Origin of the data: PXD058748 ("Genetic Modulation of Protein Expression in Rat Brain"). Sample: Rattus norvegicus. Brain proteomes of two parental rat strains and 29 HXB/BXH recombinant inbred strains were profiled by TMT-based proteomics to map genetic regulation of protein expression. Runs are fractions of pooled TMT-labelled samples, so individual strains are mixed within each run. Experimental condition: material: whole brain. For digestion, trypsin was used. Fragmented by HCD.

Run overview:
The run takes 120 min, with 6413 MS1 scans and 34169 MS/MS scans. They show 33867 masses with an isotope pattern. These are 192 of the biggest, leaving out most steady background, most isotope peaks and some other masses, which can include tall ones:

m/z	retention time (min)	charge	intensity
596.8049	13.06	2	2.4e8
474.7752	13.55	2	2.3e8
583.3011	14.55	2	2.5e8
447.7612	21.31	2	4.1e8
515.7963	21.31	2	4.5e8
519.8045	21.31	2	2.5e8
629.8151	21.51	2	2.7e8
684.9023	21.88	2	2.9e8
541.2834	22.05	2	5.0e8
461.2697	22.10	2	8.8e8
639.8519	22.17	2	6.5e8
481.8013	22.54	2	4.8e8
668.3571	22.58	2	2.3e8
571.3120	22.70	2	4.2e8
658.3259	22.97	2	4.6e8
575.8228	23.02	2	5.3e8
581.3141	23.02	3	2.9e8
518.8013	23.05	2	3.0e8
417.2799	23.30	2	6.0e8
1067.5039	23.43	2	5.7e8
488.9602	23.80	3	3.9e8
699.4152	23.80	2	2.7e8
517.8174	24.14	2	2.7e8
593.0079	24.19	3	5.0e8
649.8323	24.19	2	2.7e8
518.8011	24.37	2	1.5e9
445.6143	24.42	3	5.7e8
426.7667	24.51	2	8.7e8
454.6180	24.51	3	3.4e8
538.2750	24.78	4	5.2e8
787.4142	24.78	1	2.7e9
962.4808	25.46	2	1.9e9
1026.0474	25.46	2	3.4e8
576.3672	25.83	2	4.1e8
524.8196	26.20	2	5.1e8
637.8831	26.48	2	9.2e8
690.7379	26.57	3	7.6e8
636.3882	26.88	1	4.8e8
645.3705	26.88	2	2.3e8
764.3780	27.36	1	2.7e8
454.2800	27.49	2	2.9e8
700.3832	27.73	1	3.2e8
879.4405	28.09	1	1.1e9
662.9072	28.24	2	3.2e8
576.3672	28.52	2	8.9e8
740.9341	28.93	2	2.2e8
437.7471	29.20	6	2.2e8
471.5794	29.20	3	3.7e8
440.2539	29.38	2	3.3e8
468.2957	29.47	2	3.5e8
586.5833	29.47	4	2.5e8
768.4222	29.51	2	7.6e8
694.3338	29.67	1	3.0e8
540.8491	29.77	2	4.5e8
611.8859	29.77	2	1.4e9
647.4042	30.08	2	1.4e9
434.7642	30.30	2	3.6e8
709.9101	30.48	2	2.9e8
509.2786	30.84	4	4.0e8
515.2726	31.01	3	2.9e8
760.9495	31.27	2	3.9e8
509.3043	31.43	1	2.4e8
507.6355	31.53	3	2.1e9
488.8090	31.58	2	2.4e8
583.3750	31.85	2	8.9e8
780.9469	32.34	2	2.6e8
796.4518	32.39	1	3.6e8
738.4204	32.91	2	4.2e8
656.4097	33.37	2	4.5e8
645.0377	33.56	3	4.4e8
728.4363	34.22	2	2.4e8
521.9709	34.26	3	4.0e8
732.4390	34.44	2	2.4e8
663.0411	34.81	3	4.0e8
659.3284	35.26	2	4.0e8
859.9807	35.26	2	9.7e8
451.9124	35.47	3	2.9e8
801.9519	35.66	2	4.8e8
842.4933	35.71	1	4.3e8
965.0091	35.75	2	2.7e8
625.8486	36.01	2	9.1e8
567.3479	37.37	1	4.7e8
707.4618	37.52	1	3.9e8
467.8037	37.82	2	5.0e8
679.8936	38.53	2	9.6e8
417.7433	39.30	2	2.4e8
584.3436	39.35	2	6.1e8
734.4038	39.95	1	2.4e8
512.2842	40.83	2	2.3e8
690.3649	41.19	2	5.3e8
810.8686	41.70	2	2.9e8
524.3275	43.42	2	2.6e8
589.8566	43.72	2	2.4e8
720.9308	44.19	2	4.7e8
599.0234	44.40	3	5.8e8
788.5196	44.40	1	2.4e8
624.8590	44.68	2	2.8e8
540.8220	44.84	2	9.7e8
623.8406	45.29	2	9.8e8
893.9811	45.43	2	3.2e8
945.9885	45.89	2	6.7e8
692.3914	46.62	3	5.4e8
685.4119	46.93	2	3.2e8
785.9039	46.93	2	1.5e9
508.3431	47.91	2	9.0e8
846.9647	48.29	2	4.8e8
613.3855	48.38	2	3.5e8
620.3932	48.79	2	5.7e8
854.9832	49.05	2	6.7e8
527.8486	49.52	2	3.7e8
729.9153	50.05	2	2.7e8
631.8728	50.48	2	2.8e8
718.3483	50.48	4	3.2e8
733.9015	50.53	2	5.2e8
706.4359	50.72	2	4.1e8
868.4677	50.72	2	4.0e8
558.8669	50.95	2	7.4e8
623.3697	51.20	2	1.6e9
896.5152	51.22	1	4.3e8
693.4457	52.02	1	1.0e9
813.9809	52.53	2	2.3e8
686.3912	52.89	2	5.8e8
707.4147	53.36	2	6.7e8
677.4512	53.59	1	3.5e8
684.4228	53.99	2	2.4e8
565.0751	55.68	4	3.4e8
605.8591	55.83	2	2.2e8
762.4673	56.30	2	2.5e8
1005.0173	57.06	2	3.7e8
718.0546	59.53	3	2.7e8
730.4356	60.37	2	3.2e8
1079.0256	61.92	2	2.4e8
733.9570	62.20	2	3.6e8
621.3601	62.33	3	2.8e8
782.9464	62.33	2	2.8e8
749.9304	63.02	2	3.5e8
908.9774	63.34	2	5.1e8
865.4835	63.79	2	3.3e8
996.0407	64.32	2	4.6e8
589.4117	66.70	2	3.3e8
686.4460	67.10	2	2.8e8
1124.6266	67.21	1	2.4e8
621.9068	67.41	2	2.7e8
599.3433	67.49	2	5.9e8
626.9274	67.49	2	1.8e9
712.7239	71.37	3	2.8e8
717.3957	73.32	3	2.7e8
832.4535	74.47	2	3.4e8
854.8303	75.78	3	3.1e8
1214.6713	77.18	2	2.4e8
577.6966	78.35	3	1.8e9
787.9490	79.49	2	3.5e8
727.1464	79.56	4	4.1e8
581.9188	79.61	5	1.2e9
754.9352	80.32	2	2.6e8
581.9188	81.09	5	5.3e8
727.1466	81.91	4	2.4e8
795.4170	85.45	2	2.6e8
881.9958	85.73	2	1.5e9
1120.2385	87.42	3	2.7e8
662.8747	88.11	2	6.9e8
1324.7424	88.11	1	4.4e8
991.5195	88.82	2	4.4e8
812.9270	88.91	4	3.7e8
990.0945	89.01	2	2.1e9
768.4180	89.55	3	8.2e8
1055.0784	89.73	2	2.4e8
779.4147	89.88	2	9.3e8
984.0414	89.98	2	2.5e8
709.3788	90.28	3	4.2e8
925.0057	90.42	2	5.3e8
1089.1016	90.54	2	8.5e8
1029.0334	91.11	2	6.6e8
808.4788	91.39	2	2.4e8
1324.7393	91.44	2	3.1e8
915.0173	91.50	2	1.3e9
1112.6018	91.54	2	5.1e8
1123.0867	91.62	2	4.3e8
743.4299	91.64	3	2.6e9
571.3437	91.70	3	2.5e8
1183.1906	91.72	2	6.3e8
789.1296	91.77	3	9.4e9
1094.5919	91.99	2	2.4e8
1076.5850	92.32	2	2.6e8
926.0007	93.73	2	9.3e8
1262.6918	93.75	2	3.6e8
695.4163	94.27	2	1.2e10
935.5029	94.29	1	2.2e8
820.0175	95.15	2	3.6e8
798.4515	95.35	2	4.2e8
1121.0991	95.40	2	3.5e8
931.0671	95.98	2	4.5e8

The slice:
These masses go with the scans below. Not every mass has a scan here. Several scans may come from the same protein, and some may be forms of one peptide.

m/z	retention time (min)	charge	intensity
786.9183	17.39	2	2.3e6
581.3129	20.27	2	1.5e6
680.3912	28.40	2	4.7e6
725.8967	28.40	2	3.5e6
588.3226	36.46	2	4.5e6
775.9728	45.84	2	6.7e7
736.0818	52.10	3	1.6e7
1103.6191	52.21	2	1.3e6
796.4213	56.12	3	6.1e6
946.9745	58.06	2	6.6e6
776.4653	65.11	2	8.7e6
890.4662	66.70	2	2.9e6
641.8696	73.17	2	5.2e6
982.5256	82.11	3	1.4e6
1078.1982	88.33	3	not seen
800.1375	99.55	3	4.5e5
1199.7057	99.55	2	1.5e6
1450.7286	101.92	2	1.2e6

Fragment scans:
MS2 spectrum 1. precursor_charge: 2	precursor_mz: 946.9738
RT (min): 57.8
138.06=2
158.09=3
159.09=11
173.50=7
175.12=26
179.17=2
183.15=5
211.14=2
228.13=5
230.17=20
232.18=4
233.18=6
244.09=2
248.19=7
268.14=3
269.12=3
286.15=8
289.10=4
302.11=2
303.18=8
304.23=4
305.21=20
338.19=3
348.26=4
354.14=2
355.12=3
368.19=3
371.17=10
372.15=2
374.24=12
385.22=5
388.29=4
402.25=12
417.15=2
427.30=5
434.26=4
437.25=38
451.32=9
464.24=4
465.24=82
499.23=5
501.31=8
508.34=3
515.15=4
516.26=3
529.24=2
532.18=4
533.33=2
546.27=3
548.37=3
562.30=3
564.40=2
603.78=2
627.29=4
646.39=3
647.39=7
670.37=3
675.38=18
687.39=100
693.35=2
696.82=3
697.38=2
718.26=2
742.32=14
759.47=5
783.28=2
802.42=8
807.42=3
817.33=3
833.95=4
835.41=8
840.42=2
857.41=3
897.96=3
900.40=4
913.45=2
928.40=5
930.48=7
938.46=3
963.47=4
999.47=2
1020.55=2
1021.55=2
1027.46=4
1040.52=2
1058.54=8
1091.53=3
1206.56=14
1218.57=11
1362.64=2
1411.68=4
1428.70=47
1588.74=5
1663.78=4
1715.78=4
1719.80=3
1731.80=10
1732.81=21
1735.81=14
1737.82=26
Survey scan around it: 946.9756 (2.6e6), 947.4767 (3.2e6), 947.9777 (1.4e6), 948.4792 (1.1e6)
Assignment: (+304.21)-C(+57.02)PLC(+57.02)QQDWVVQR
How sure: 0.99
Source protein: cullin-RING-type E3 NEDD8 transferase (Rnf7, D3Z8P1)
Ion assignments:
* 158.09 = y1-NH3+
* 159.09 = Imm-W
* 175.12 = y1+
* 183.15 = int(PL-CO)
* 211.14 = int(PL)
* 228.13 = int(VQ)
* 244.09 = int(QD)
* 286.15 = y2-NH3+
* 289.10 = int(C(+57.02)Q)
* 302.11 = int(DW)
* 303.18 = y2+
* 305.21 = intact tag
* 371.17 = int(PLC(+57.02))
* 372.15 = int(QQD)
* 385.22 = y3-NH3+
* 402.25 = y3+
* 417.15 = int(C(+57.02)QQ)
* 437.25 = a1+
* 465.24 = b1+
* 499.23 = int(PLC(+57.02)Q)
* 501.31 = y4+
* 529.24 = int(QDWV)
* 532.18 = int(C(+57.02)QQD)
* 562.30 = b2+
* 627.29 = int(PLC(+57.02)QQ)
* 647.39 = a3+
* 670.37 = y5-NH3+
* 675.38 = b3+
* 687.39 = y5+
* 742.32 = int(PLC(+57.02)QQD)
* 802.42 = y6+
* 807.42 = a4+
* 835.41 = b4+
* 913.45 = y7-NH3+
* 930.48 = y7+
* 938.46 = p-NH3++
* 963.47 = b5+
* 1040.52 = y8-H2O+
* 1058.54 = y8+
* 1091.53 = b6+
* 1206.56 = b7+
* 1218.57 = y9+
* 1411.68 = y11-NH3+
* 1428.70 = y11+

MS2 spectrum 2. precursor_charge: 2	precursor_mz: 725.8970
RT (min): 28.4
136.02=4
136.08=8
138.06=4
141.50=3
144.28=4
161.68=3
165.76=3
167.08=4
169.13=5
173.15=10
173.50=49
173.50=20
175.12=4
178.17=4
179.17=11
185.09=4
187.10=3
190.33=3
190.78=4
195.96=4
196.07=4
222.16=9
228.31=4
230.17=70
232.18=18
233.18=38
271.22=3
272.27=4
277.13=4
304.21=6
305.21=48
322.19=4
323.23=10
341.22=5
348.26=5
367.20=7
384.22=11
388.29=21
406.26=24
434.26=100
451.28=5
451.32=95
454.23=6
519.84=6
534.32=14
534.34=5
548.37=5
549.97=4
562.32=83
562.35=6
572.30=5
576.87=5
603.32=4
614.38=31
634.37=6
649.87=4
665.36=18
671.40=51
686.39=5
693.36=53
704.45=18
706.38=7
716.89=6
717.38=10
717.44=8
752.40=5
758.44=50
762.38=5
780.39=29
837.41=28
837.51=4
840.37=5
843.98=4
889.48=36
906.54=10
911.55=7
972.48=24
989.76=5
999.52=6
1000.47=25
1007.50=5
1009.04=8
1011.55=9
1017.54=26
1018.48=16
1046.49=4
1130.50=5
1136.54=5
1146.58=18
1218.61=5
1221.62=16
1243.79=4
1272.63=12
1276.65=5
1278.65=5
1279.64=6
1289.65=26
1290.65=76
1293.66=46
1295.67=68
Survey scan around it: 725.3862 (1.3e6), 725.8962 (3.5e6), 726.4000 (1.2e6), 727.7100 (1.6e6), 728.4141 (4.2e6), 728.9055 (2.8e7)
Assignment: (+304.21)-EQMSGYK(+304.21)
How sure: 0.99
Source protein: non-specific serine/threonine protein kinase (Taok1, A6HGY8) (or a close relative)
Ion assignments:
* 136.08 = Imm-Y
* 305.21 = intact tag
* 406.26 = a1+
* 434.26 = b1+
* 451.32 = y1+
* 534.32 = a2+
* 562.32 = b2+
* 614.38 = y2+
* 665.36 = a3+
* 671.40 = y3+
* 693.36 = b3+
* 716.89 = p-H2O++
* 717.38 = p-NH3++
* 752.40 = a4+
* 758.44 = y4+
* 762.38 = b4-H2O+
* 780.39 = b4+
* 837.41 = b5+
* 889.48 = y5+
* 972.48 = a6+
* 999.52 = y6-H2O+
* 1000.47 = b6+
* 1017.54 = y6+

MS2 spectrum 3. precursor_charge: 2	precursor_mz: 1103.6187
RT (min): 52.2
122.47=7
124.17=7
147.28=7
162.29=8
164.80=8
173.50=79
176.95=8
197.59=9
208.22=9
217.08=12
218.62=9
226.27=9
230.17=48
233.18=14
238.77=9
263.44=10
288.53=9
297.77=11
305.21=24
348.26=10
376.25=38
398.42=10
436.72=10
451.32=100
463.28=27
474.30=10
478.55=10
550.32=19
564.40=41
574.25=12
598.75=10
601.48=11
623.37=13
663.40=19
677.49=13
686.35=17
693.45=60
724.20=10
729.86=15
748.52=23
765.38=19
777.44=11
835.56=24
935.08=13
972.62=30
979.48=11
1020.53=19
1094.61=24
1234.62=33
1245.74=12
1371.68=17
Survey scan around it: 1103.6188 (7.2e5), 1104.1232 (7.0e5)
Assignment: (+304.21)-ASSLNENVDHSALLK(+304.21)
How sure: 0.99
Source protein: Neurabin-2 (Ppp1r9b, O35274)
Ion assignments:
* 305.21 = intact tag
* 348.26 = a1+
* 376.25 = b1+
* 451.32 = y1+
* 463.28 = b2+
* 550.32 = b3+
* 564.40 = y2+
* 663.40 = b4+
* 677.49 = y3+
* 686.35 = b10++
* 729.86 = b11++
* 748.52 = y4+
* 765.38 = b12++
* 777.44 = b5+
* 835.56 = y5+
* 972.62 = y6+
* 1020.53 = b7+
* 1094.61 = p-H2O++
* 1234.62 = b9+
* 1371.68 = b10+

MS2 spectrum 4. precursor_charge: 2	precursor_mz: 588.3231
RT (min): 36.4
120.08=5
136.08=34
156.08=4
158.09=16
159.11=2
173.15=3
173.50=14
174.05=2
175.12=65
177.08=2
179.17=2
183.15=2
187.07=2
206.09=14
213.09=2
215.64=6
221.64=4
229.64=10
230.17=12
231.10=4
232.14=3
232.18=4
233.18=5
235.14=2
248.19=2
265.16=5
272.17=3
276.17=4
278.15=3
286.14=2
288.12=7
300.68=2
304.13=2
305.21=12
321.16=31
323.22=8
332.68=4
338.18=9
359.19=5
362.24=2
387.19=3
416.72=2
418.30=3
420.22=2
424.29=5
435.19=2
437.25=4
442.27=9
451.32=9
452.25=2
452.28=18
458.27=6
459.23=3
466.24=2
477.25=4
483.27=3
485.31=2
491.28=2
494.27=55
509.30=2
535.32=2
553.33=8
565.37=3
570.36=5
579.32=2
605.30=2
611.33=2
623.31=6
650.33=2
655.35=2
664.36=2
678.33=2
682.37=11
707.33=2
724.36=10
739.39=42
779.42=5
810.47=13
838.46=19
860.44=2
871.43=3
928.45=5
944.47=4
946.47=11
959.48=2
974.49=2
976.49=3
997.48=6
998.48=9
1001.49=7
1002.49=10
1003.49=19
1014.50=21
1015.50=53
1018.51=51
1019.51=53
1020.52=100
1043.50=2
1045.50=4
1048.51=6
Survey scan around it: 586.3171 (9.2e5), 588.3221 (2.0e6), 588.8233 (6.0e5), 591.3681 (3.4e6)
Assignment: (+304.21)-FTEGVYR
How sure: 0.99
Source protein: Transthyretin (Ttr, P02767)
Ion assignments:
* 120.08 = Imm-F
* 136.08 = Imm-Y
* 158.09 = y1-NH3+
* 175.12 = y1+
* 286.14 = int(EGV)
* 288.12 = int(TEG)
* 305.21 = intact tag
* 321.16 = y2-NH3+
* 338.18 = y2+
* 387.19 = int(TEGV)
* 420.22 = y3-NH3+
* 424.29 = a1+
* 437.25 = y3+
* 452.28 = b1+
* 477.25 = y4-NH3+
* 494.27 = y4+
* 535.32 = b2-H2O+
* 553.33 = b2+
* 579.32 = p-H2O++
* 605.30 = y5-H2O+
* 623.31 = y5+
* 664.36 = b3-H2O+
* 682.37 = b3+
* 707.33 = y6-NH3+
* 724.36 = y6+
* 739.39 = b4+
* 810.47 = a5+
* 838.46 = b5+

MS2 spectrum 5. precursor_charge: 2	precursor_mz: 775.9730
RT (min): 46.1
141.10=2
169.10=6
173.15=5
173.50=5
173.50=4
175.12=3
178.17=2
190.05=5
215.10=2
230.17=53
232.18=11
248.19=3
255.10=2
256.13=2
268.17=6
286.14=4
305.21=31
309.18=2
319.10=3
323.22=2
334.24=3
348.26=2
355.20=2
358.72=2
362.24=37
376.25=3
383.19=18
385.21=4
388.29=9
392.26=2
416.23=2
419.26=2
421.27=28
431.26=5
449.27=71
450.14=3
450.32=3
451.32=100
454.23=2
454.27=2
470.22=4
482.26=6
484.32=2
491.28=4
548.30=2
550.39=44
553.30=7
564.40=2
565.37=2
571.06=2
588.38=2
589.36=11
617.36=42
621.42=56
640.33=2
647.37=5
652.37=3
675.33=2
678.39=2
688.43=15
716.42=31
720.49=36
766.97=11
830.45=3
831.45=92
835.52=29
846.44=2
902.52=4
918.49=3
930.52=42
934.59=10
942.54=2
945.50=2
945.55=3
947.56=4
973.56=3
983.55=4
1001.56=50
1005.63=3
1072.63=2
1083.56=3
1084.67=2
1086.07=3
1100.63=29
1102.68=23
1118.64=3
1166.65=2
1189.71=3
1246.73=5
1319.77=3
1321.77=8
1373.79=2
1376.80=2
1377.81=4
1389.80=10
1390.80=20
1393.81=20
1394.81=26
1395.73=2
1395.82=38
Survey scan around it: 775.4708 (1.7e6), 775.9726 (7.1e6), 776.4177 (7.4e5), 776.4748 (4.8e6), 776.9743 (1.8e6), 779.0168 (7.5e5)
Assignment: (+304.21)-GSPAVDVAVK(+304.21)
How sure: 0.99
Source protein: Transthyretin (Ttr, P02767)
Ion assignments:
* 141.10 = int(PA-CO)
* 169.10 = int(PA)
* 215.10 = int(VD)
* 256.13 = int(SPA)
* 268.17 = int(PAV)
* 286.14 = int(AVD)
* 305.21 = intact tag
* 334.24 = a1+
* 355.20 = int(SPAV)
* 362.24 = b1+
* 383.19 = int(PAVD)
* 385.21 = int(AVDV)
* 421.27 = a2+
* 431.26 = b2-H2O+
* 449.27 = b2+
* 451.32 = y1+
* 482.26 = int(PAVDV)
* 550.39 = y2+
* 553.30 = int(PAVDVA)
* 589.36 = a4+
* 617.36 = b4+
* 621.42 = y3+
* 688.43 = a5+
* 716.42 = b5+
* 720.49 = y4+
* 766.97 = p-H2O++
* 831.45 = b6+
* 835.52 = y5+
* 902.52 = a7+
* 930.52 = b7+
* 934.59 = y6+
* 973.56 = a8+
* 983.55 = b8-H2O+
* 1001.56 = b8+
* 1005.63 = y7+
* 1072.63 = a9+
* 1084.67 = y8-H2O+
* 1100.63 = b9+
* 1102.68 = y8+
* 1189.71 = y9+

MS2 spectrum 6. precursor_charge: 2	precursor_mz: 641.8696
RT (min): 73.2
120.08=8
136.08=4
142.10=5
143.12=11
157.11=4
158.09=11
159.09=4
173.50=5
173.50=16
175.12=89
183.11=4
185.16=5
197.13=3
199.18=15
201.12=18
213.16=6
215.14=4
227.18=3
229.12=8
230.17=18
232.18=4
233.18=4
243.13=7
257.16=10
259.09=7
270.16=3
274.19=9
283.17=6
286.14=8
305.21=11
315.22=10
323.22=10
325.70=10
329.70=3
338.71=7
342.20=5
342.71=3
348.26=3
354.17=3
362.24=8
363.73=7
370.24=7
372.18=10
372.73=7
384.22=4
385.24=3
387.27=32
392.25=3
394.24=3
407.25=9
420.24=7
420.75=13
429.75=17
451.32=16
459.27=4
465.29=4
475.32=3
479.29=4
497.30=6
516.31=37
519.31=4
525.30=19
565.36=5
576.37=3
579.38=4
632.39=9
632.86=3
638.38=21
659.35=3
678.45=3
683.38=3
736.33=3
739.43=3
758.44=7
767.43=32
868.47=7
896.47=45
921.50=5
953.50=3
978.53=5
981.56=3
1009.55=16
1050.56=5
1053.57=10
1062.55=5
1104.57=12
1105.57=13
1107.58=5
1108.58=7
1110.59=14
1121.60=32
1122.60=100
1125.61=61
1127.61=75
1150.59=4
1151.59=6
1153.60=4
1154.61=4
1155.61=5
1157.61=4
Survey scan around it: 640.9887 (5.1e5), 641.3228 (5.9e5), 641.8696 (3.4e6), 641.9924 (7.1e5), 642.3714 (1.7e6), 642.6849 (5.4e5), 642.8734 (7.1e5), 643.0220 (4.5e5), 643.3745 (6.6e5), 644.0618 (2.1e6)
Assignment: (+304.21)-GYLEELVR
How sure: 0.99
Source protein: RUN domain-containing protein 3A (Rundc3a, A6HJI8)
Ion assignments:
* 136.08 = Imm-Y
* 157.11 = y1-H2O+
* 158.09 = y1-NH3+
* 175.12 = y1+
* 257.16 = y2-NH3+
* 274.19 = y2+
* 305.21 = intact tag
* 342.20 = int(ELV)
* 354.17 = int(LEE-H2O)
* 362.24 = b1+
* 370.24 = y3-NH3+
* 372.18 = int(LEE)
* 387.27 = y3+
* 497.30 = a2+
* 516.31 = y4+
* 525.30 = b2+
* 632.86 = p-H2O++
* 638.38 = b3+
* 739.43 = a4+
* 758.44 = y6+
* 767.43 = b4+
* 868.47 = a5+
* 896.47 = b5+
* 921.50 = y7+
* 981.56 = a6+
* 1009.55 = b6+

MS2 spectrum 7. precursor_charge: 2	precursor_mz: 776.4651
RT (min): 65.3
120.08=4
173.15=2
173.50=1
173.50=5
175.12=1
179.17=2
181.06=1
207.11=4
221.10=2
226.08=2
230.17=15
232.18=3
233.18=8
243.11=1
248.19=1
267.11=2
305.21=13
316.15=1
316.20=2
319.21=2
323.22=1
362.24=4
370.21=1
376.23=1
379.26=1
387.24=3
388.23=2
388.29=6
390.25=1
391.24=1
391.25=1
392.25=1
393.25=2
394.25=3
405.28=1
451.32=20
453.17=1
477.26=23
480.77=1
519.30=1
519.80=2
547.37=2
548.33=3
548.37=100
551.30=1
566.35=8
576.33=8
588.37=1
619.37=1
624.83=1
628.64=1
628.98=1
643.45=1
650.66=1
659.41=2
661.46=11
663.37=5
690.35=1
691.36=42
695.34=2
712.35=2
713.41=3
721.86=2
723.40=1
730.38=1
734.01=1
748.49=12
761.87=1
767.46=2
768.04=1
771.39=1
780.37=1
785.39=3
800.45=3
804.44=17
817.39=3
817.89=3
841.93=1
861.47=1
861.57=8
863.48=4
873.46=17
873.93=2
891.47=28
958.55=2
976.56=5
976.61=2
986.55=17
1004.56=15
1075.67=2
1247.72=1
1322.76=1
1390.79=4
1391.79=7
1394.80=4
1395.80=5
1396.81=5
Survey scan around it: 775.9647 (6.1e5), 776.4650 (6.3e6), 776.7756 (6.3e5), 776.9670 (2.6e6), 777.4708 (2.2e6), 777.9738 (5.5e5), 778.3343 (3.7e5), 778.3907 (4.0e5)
Assignment: (+304.21)-GDVDLSLPK(+304.21)
How sure: 0.50
Next best: (+304.21)-GDVDISLPK(+304.21), 0.50
I/L variants: identical fragment masses.
Source protein: AHNAK nucleoprotein (Ahnak, A0ABK0LFP9)
Ion assignments under the best match:
* 305.21 = intact tag
* 316.15 = int(DLS)
* 362.24 = b1+
* 451.32 = y1+
* 477.26 = b2+
* 548.33 = a3+
* 548.37 = y2+
* 576.33 = b3+
* 643.45 = y3-H2O+
* 661.46 = y3+
* 691.36 = b4+
* 748.49 = y4+
* 767.46 = p-H2O++
* 804.44 = b5+
* 861.57 = y5+
* 863.48 = a6+
* 873.46 = b6-H2O+
* 891.47 = b6+
* 976.56 = a7+
* 976.61 = y6+
* 986.55 = b7-H2O+
* 1004.56 = b7+
* 1075.67 = y7+

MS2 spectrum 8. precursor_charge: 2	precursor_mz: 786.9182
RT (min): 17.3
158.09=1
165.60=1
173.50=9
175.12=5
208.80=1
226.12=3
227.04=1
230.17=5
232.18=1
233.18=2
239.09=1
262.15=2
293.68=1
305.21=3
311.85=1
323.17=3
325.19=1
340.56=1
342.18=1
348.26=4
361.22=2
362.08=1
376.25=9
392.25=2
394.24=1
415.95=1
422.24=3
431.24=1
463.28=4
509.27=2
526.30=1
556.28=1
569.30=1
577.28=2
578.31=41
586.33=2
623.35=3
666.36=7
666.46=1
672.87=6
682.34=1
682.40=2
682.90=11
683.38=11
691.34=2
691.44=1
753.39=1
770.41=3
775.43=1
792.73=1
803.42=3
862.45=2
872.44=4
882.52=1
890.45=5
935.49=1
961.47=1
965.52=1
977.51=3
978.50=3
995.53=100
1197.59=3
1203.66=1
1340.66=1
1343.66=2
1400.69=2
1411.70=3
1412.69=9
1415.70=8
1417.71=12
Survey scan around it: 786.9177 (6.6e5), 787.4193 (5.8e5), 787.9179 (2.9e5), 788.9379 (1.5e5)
Assignment: (+304.21)-ASDPQSPPQVSR
How sure: 0.99
Source protein: non-specific serine/threonine protein kinase (Taok1, A6HGY8)
Ion assignments:
* 158.09 = y1-NH3+
* 175.12 = y1+
* 226.12 = int(PQ)
* 262.15 = y2+
* 305.21 = intact tag
* 323.17 = int(PPQ)
* 325.19 = int(PQV)
* 348.26 = a1+
* 361.22 = y3+
* 376.25 = b1+
* 422.24 = int(PPQV)
* 463.28 = b2+
* 509.27 = int(PPQVS)
* 569.30 = y5-NH3+
* 578.31 = b3+
* 586.33 = y5+
* 666.36 = y6-NH3+
* 683.38 = y6+
* 753.39 = y7-NH3+
* 770.41 = y7+
* 775.43 = a5+
* 803.42 = b5+
* 862.45 = a6+
* 872.44 = b6-H2O+
* 890.45 = b6+
* 977.51 = y9-H2O+
* 978.50 = y9-NH3+
* 995.53 = y9+
* 1197.59 = y11+

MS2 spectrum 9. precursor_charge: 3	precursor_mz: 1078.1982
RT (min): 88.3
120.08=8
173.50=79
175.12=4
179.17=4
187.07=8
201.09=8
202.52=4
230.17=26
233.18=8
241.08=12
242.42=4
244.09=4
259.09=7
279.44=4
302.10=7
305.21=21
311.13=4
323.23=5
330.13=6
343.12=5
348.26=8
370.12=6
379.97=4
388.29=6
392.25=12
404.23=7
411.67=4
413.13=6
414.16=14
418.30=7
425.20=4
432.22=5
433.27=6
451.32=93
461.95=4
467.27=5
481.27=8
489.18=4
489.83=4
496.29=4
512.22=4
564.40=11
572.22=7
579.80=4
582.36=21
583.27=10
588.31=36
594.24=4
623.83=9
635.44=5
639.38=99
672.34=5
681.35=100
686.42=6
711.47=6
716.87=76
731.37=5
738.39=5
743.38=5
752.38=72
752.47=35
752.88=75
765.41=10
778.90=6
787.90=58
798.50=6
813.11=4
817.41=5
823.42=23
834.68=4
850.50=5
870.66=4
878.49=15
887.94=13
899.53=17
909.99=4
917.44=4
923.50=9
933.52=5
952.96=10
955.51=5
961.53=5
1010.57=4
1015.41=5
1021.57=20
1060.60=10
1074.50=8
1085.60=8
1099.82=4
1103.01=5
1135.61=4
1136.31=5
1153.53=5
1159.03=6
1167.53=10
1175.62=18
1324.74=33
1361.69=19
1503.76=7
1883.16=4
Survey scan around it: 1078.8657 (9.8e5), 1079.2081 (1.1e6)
Assignment: (+304.21)-LREEEVDADAAAAEEEDGEFLGMK(+304.21)
How sure: 0.99
Source protein: Protein YIPF3 (Yipf3, Q6TUD4)
Ion assignments:
* 120.08 = Imm-F
* 187.07 = int(DA)
* 201.09 = int(AE)
* 241.08 = int(EE-H2O)
* 259.09 = int(EE)
* 302.10 = int(DAD)
* 305.21 = intact tag
* 330.13 = int(AEE)
* 418.30 = b1+
* 451.32 = y1+
* 481.27 = b5++
* 579.80 = b7-NH3++
* 582.36 = y2+
* 588.31 = b7++
* 623.83 = b8++
* 639.38 = y3+
* 672.34 = b9-H2O++
* 681.35 = b9++
* 686.42 = b3-NH3+
* 716.87 = b10++
* 743.38 = b11-H2O++
* 752.38 = b11++
* 752.47 = y4+
* 752.88 = b11++ 13C
* 778.90 = b12-H2O++
* 787.90 = b12++
* 823.42 = b13++
* 887.94 = b14++
* 899.53 = y5+
* 961.53 = b5+
* 1010.57 = y6-H2O+
* 1060.60 = b6+
* 1074.50 = b17++
* 1085.60 = y7+
* 1103.01 = b18++
* 1159.03 = b19-NH3++
* 1167.53 = b19++
* 1175.62 = b7+
* 1361.69 = b9+
* 1503.76 = b11+

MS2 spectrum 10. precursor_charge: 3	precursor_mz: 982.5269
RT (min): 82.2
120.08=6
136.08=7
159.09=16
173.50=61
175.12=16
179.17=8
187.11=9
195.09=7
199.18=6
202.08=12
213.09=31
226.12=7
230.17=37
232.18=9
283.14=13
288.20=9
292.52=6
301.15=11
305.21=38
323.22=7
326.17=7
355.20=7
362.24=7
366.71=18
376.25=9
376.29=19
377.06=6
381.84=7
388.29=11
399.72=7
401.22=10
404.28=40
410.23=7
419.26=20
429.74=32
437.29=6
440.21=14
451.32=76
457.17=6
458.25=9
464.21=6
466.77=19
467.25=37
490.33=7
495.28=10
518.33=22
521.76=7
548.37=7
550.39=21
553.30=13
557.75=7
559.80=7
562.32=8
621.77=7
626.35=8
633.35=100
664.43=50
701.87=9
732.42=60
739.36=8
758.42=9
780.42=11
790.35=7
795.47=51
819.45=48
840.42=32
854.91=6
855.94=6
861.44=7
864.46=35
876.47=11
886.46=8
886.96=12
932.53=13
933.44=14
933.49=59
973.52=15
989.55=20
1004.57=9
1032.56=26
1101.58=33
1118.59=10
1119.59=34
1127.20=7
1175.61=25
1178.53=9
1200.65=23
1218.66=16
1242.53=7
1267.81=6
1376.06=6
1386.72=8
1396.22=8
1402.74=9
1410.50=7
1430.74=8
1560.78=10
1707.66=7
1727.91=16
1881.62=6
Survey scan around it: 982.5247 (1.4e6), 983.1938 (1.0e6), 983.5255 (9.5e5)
Assignment: (+304.21)-GGVDVSGGVSVPDINLGEGHMNVK(+304.21)
How sure: 0.99
Source protein: AHNAK nucleoprotein (Ahnak, A0ABK0LFP9)
Ion assignments:
* 187.11 = int(VS)
* 195.09 = int(GH)
* 202.08 = int(SGG)
* 213.09 = int(PD)
* 301.15 = int(VSGG)
* 305.21 = intact tag
* 326.17 = int(PDI)
* 362.24 = b1+
* 419.26 = b2+
* 440.21 = int(PDIN)
* 451.32 = y1+
* 466.77 = y5++
* 490.33 = a3+
* 495.28 = y6++
* 518.33 = b3+
* 550.39 = y2+
* 553.30 = int(PDINL)
* 559.80 = y7++
* 633.35 = b4+
* 664.43 = y3+
* 701.87 = y10++
* 732.42 = b5+
* 758.42 = y11++
* 795.47 = y4+
* 819.45 = b6+
* 855.94 = y13-NH3++
* 864.46 = y13++
* 876.47 = b7+
* 932.53 = y5+
* 933.49 = b8+
* 989.55 = y6+
* 1004.57 = a9+
* 1032.56 = b9+
* 1101.58 = b10-H2O+
* 1118.59 = y7+
* 1119.59 = b10+
* 1175.61 = y8+
* 1200.65 = b11-H2O+
* 1218.66 = b11+
* 1402.74 = y10+
* 1430.74 = b13+
* 1727.91 = y13+

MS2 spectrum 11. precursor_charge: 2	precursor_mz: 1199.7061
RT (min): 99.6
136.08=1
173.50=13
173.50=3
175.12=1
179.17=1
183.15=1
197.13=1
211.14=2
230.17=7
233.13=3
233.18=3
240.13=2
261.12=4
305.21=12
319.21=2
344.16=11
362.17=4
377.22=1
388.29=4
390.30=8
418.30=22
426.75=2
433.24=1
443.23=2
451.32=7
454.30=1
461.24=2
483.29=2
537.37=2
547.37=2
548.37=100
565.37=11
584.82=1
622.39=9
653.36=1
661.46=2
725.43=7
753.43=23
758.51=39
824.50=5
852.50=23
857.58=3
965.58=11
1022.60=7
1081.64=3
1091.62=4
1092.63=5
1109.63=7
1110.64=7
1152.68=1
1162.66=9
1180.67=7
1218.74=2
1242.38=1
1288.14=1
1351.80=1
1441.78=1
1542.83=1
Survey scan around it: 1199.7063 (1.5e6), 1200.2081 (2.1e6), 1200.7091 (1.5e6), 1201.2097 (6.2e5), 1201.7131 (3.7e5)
Assignment: (+304.21)-LFGMVLGSAPYTVPLPK(+304.21)
How sure: 0.99
Source protein: MICOS complex subunit Mic60 (Immt, Q3KR86)
Ion assignments:
* 136.08 = Imm-Y
* 183.15 = int(PL-CO)
* 197.13 = int(VP)
* 211.14 = int(PL)
* 233.13 = int(PY-CO)
* 261.12 = int(PY)
* 305.21 = intact tag
* 344.16 = int(PYT-H2O)
* 362.17 = int(PYT)
* 390.30 = a1+
* 418.30 = b1+
* 451.32 = y1+
* 461.24 = int(PYTV)
* 537.37 = a2+
* 548.37 = y2+
* 565.37 = b2+
* 622.39 = b3+
* 661.46 = y3+
* 725.43 = a4+
* 753.43 = b4+
* 758.51 = y4+
* 824.50 = a5+
* 852.50 = b5+
* 857.58 = y5+
* 965.58 = b6+
* 1022.60 = b7+
* 1081.64 = a8+
* 1091.62 = b8-H2O+
* 1092.63 = b8-H2O+ 13C
* 1109.63 = b8+
* 1110.64 = b8+ 13C
* 1152.68 = a9+
* 1162.66 = b9-H2O+
* 1180.67 = b9+
* 1218.74 = y8+

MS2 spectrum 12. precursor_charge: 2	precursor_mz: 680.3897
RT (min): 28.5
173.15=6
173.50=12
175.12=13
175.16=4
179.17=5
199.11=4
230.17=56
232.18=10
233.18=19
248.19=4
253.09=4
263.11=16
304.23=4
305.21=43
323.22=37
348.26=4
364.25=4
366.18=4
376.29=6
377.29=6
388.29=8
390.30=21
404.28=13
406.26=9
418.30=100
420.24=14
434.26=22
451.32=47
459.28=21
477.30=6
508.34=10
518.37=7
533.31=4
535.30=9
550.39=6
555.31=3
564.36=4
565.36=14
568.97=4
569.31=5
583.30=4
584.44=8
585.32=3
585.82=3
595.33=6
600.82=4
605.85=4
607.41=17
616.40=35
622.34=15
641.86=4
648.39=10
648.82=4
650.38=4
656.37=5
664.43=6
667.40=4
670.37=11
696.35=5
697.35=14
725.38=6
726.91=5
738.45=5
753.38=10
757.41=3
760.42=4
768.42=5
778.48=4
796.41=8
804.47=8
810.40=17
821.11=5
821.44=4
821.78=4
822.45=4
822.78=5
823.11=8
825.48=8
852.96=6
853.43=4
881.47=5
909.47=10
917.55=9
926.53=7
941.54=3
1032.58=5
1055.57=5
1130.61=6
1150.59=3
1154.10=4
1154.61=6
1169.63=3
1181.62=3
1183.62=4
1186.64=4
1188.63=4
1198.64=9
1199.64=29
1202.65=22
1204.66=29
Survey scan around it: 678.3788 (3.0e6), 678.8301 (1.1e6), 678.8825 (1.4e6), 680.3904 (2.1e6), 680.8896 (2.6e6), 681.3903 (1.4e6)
Assignment: (+304.21)-ETSMGVK(+304.21)
How sure: 0.99
Source protein: Isoform 4 of Adhesion G protein-coupled receptor L3 (Adgrl3, Q9Z173-4) (or a close relative)
Ion assignments:
* 305.21 = intact tag
* 406.26 = a1+
* 434.26 = b1+
* 451.32 = y1+
* 535.30 = b2+
* 550.39 = y2+
* 607.41 = y3+
* 622.34 = b3+
* 725.38 = a4+
* 738.45 = y4+
* 753.38 = b4+
* 810.40 = b5+
* 825.48 = y5+
* 881.47 = a6+
* 909.47 = b6+
* 926.53 = y6+

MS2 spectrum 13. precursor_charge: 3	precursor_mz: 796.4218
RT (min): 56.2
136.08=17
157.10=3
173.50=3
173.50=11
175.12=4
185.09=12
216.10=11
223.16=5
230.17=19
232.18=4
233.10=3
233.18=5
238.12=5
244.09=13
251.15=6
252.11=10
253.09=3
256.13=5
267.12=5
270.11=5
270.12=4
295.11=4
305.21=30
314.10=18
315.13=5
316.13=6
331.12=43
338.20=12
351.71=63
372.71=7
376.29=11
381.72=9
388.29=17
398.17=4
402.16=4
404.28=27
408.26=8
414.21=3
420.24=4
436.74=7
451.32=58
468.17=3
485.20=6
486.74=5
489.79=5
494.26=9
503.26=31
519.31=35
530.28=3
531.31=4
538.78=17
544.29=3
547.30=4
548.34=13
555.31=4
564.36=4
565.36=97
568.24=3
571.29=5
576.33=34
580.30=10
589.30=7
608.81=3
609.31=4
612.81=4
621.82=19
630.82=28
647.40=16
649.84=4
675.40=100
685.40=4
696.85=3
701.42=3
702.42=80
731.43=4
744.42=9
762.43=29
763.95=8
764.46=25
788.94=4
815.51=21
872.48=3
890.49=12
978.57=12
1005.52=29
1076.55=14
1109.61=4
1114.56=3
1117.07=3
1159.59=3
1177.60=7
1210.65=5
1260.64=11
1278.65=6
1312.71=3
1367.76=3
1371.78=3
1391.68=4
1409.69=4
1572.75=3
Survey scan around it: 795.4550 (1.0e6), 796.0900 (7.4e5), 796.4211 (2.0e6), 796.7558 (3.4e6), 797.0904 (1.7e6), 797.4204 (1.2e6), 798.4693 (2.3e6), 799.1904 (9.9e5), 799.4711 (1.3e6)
Assignment: (+304.21)-VDGVSQDATTMYIHNK(+304.21)
How sure: 0.99
Source protein: Transmembrane protein 181 (Tmem181, A0A8I6GD86)
Ion assignments:
* 136.08 = Imm-Y
* 157.10 = int(GV)
* 216.10 = int(SQ)
* 223.16 = int(IH-CO)
* 233.10 = int(TM)
* 244.09 = int(QD)
* 251.15 = int(IH)
* 252.11 = int(HN)
* 267.12 = int(MY-CO)
* 295.11 = int(MY)
* 305.21 = intact tag
* 315.13 = int(QDA)
* 331.12 = int(SQD)
* 351.71 = y3++
* 376.29 = a1+
* 402.16 = int(SQDA)
* 404.28 = b1+
* 408.26 = y4++
* 414.21 = int(YIH)
* 451.32 = y1+
* 489.79 = y5++
* 519.31 = b2+
* 548.34 = a3+
* 555.31 = y6++
* 565.36 = y2+
* 576.33 = b3+
* 647.40 = a4+
* 675.40 = b4+
* 685.40 = y3-NH3+
* 702.42 = y3+
* 744.42 = b5-H2O+
* 762.43 = b5+
* 815.51 = y4+
* 872.48 = b6-H2O+
* 890.49 = b6+
* 978.57 = y5+
* 1005.52 = b7+
* 1076.55 = b8+
* 1109.61 = y6+
* 1159.59 = b9-H2O+
* 1177.60 = b9+
* 1210.65 = y7+
* 1260.64 = b10-H2O+
* 1278.65 = b10+
* 1391.68 = b11-H2O+
* 1409.69 = b11+
* 1572.75 = b12+

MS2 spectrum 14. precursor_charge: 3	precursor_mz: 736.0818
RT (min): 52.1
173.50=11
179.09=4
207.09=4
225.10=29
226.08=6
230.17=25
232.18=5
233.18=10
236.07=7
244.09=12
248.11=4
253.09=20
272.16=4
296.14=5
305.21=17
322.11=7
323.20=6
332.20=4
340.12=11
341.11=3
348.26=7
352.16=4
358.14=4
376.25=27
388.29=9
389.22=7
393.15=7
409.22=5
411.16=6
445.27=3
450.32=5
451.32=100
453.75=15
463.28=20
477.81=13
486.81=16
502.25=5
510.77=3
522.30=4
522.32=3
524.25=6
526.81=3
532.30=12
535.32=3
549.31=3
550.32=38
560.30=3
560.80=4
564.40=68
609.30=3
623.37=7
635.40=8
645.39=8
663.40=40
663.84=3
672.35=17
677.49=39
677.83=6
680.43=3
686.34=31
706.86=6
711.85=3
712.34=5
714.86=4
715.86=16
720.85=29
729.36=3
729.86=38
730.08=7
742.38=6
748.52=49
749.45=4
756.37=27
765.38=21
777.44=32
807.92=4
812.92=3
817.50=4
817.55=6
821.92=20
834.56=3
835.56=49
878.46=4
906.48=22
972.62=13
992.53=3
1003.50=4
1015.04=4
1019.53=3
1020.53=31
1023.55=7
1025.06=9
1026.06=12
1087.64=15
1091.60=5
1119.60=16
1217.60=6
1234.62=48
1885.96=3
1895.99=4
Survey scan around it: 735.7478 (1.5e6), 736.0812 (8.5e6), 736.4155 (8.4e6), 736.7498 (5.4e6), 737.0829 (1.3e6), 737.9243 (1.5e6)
Same neutral mass as scan 3, at another charge and at about the same time. The peaks in common include scan 3's b11++, b12++, y1+, y2+, y3+, y4+, y5+ and y6+.
Assignment: (+304.21)-ASSLNENVDHSALLK(+304.21)
How sure: 0.99
Source protein: Neurabin-2 (Ppp1r9b, O35274)
Ion assignments:
* 207.09 = int(HS-H2O)
* 225.10 = int(HS)
* 226.08 = int(NE-H2O)
* 244.09 = int(NE)
* 253.09 = int(DH)
* 272.16 = int(SAL)
* 296.14 = int(HSA)
* 305.21 = intact tag
* 322.11 = int(DHS-H2O)
* 340.12 = int(DHS)
* 348.26 = a1+
* 352.16 = int(VDH)
* 358.14 = int(NEN)
* 376.25 = b1+
* 409.22 = int(HSAL)
* 411.16 = int(DHSA)
* 445.27 = b2-H2O+
* 451.32 = y1+
* 463.28 = b2+
* 477.81 = y6-H2O++
* 486.81 = y6++
* 522.32 = a3+
* 532.30 = b3-H2O+
* 535.32 = y7-H2O++
* 550.32 = b3+
* 564.40 = y2+
* 635.40 = a4+
* 645.39 = b4-H2O+
* 663.40 = b4+
* 677.49 = y3+
* 677.83 = b10-NH3++
* 686.34 = b10++
* 720.85 = b11-H2O++
* 729.86 = b11++
* 730.08 = p-H2O+++
* 748.52 = y4+
* 749.45 = a5+
* 756.37 = b12-H2O++
* 765.38 = b12++
* 777.44 = b5+
* 812.92 = b13-H2O++
* 817.55 = y5-H2O+
* 821.92 = b13++
* 835.56 = y5+
* 878.46 = b14++
* 906.48 = b6+
* 972.62 = y6+
* 992.53 = a7+
* 1003.50 = b7-NH3+
* 1020.53 = b7+
* 1087.64 = y7+
* 1091.60 = a8+
* 1119.60 = b8+
* 1217.60 = b9-NH3+
* 1234.62 = b9+

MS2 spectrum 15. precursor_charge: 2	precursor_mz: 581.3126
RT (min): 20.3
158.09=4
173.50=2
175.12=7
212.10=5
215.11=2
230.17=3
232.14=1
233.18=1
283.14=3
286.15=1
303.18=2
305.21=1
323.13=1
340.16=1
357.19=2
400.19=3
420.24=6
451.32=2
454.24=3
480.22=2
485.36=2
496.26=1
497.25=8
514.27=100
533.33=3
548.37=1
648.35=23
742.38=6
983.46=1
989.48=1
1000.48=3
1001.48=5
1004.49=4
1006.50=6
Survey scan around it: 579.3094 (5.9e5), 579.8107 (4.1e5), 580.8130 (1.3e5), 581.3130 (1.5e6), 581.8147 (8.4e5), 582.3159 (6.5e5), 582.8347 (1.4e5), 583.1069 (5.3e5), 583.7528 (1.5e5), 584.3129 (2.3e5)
Assignment: (+304.21)-DLDPNAGR
How sure: 0.99
Source protein: Protein unc-119 homolog A (Unc119, Q62885)
Ion assignments:
* 158.09 = y1-NH3+
* 175.12 = y1+
* 212.10 = int(PN)
* 215.11 = y2-NH3+
* 232.14 = y2+
* 283.14 = int(PNA)
* 286.15 = y3-NH3+
* 303.18 = y3+
* 305.21 = intact tag
* 340.16 = int(PNAG)
* 400.19 = y4-NH3+
* 420.24 = b1+
* 497.25 = y5-NH3+
* 514.27 = y5+
* 533.33 = b2+
* 648.35 = b3+
* 742.38 = y7+

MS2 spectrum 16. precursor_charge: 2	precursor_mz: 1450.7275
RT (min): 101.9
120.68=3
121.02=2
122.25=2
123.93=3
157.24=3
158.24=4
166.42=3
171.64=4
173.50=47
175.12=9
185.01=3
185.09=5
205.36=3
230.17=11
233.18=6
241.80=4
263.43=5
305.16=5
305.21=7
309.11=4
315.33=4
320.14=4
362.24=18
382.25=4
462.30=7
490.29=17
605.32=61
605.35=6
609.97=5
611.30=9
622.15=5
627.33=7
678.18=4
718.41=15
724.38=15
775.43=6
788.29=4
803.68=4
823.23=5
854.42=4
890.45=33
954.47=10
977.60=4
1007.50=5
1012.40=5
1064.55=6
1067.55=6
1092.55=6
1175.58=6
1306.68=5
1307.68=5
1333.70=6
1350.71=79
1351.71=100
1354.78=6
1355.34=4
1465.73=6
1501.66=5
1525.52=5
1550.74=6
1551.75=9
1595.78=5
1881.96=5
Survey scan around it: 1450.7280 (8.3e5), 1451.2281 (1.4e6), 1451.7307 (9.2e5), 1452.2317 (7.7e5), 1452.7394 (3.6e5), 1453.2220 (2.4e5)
Assignment: (+304.21)-GQDLGDTTTLEDPSVITEIMSAFR
How sure: 0.99
Source protein: Acetyl-coenzyme A synthetase (Acss1, D3ZZN3)
Ion assignments:
* 175.12 = y1+
* 185.09 = int(PS)
* 305.16 = y2-NH3+
* 305.21 = intact tag
* 362.24 = b1+
* 462.30 = a2+
* 490.29 = b2+
* 605.32 = b3+
* 611.30 = y5+
* 627.33 = int(PSVITE)
* 718.41 = b4+
* 724.38 = y6+
* 775.43 = b5+
* 890.45 = b6+
* 954.47 = y8+
* 1064.55 = a8+
* 1067.55 = y9+
* 1092.55 = b8+
* 1175.58 = b9-H2O+
* 1306.68 = b10+
* 1307.68 = b10+ 13C
* 1350.71 = y12+
* 1351.71 = y12+ 13C
* 1465.73 = y13+
* 1550.74 = b12+
* 1551.75 = b12+ 13C

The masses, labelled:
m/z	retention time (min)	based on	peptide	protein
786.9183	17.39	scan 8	(+304.21)-ASDPQSPPQVSR	Taok1
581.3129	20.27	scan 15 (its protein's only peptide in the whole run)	(+304.21)-DLDPNAGR	Unc119 (rests on one peptide)
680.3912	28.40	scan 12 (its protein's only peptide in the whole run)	(+304.21)-ETSMGVK(+304.21)	Adgrl3 (or a close relative) (rests on one peptide)
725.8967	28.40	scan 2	(+304.21)-EQMSGYK(+304.21)	Taok1 (or a close relative)
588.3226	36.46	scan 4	(+304.21)-FTEGVYR	Ttr
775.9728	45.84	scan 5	(+304.21)-GSPAVDVAVK(+304.21)	Ttr
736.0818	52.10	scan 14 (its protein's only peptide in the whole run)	(+304.21)-ASSLNENVDHSALLK(+304.21)	Ppp1r9b (rests on one peptide)
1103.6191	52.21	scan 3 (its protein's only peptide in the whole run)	(+304.21)-ASSLNENVDHSALLK(+304.21)	Ppp1r9b (rests on one peptide)
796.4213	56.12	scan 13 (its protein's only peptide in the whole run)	(+304.21)-VDGVSQDATTMYIHNK(+304.21)	Tmem181 (rests on one peptide)
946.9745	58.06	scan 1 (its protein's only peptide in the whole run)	(+304.21)-C(+57.02)PLC(+57.02)QQDWVVQR	Rnf7 (rests on one peptide)
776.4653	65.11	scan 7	(+304.21)-GDVDLSLPK(+304.21) (I or L uncertain)	Ahnak
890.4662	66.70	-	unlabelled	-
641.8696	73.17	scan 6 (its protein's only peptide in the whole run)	(+304.21)-GYLEELVR	Rundc3a (rests on one peptide)
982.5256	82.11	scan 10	(+304.21)-GGVDVSGGVSVPDINLGEGHMNVK(+304.21)	Ahnak
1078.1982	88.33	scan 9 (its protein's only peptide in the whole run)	(+304.21)-LREEEVDADAAAAEEEDGEFLGMK(+304.21)	Yipf3 (rests on one peptide)
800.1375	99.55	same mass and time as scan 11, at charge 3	(+304.21)-LFGMVLGSAPYTVPLPK(+304.21)	Immt
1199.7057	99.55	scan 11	(+304.21)-LFGMVLGSAPYTVPLPK(+304.21)	Immt
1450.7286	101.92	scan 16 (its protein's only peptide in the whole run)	(+304.21)-GQDLGDTTTLEDPSVITEIMSAFR	Acss1 (rests on one peptide)

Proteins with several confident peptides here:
- Scans 2 and 8: 2 peptides of non-specific serine/threonine protein kinase (Taok1, A6HGY8). These scans cover residues 416-427 and 462-468 of its 1001 residues. 1 of the peptides could also come from a close relative.
- Scans 4 and 5: 2 peptides of Transthyretin (Ttr, P02767). These scans cover residues 42-51 and 84-90 of its 147 residues.
- Scans 7 and 10: 2 peptides of AHNAK nucleoprotein (Ahnak, A0ABK0LFP9). These scans cover residues 4203-4211 and 5363-5386 of its 5678 residues.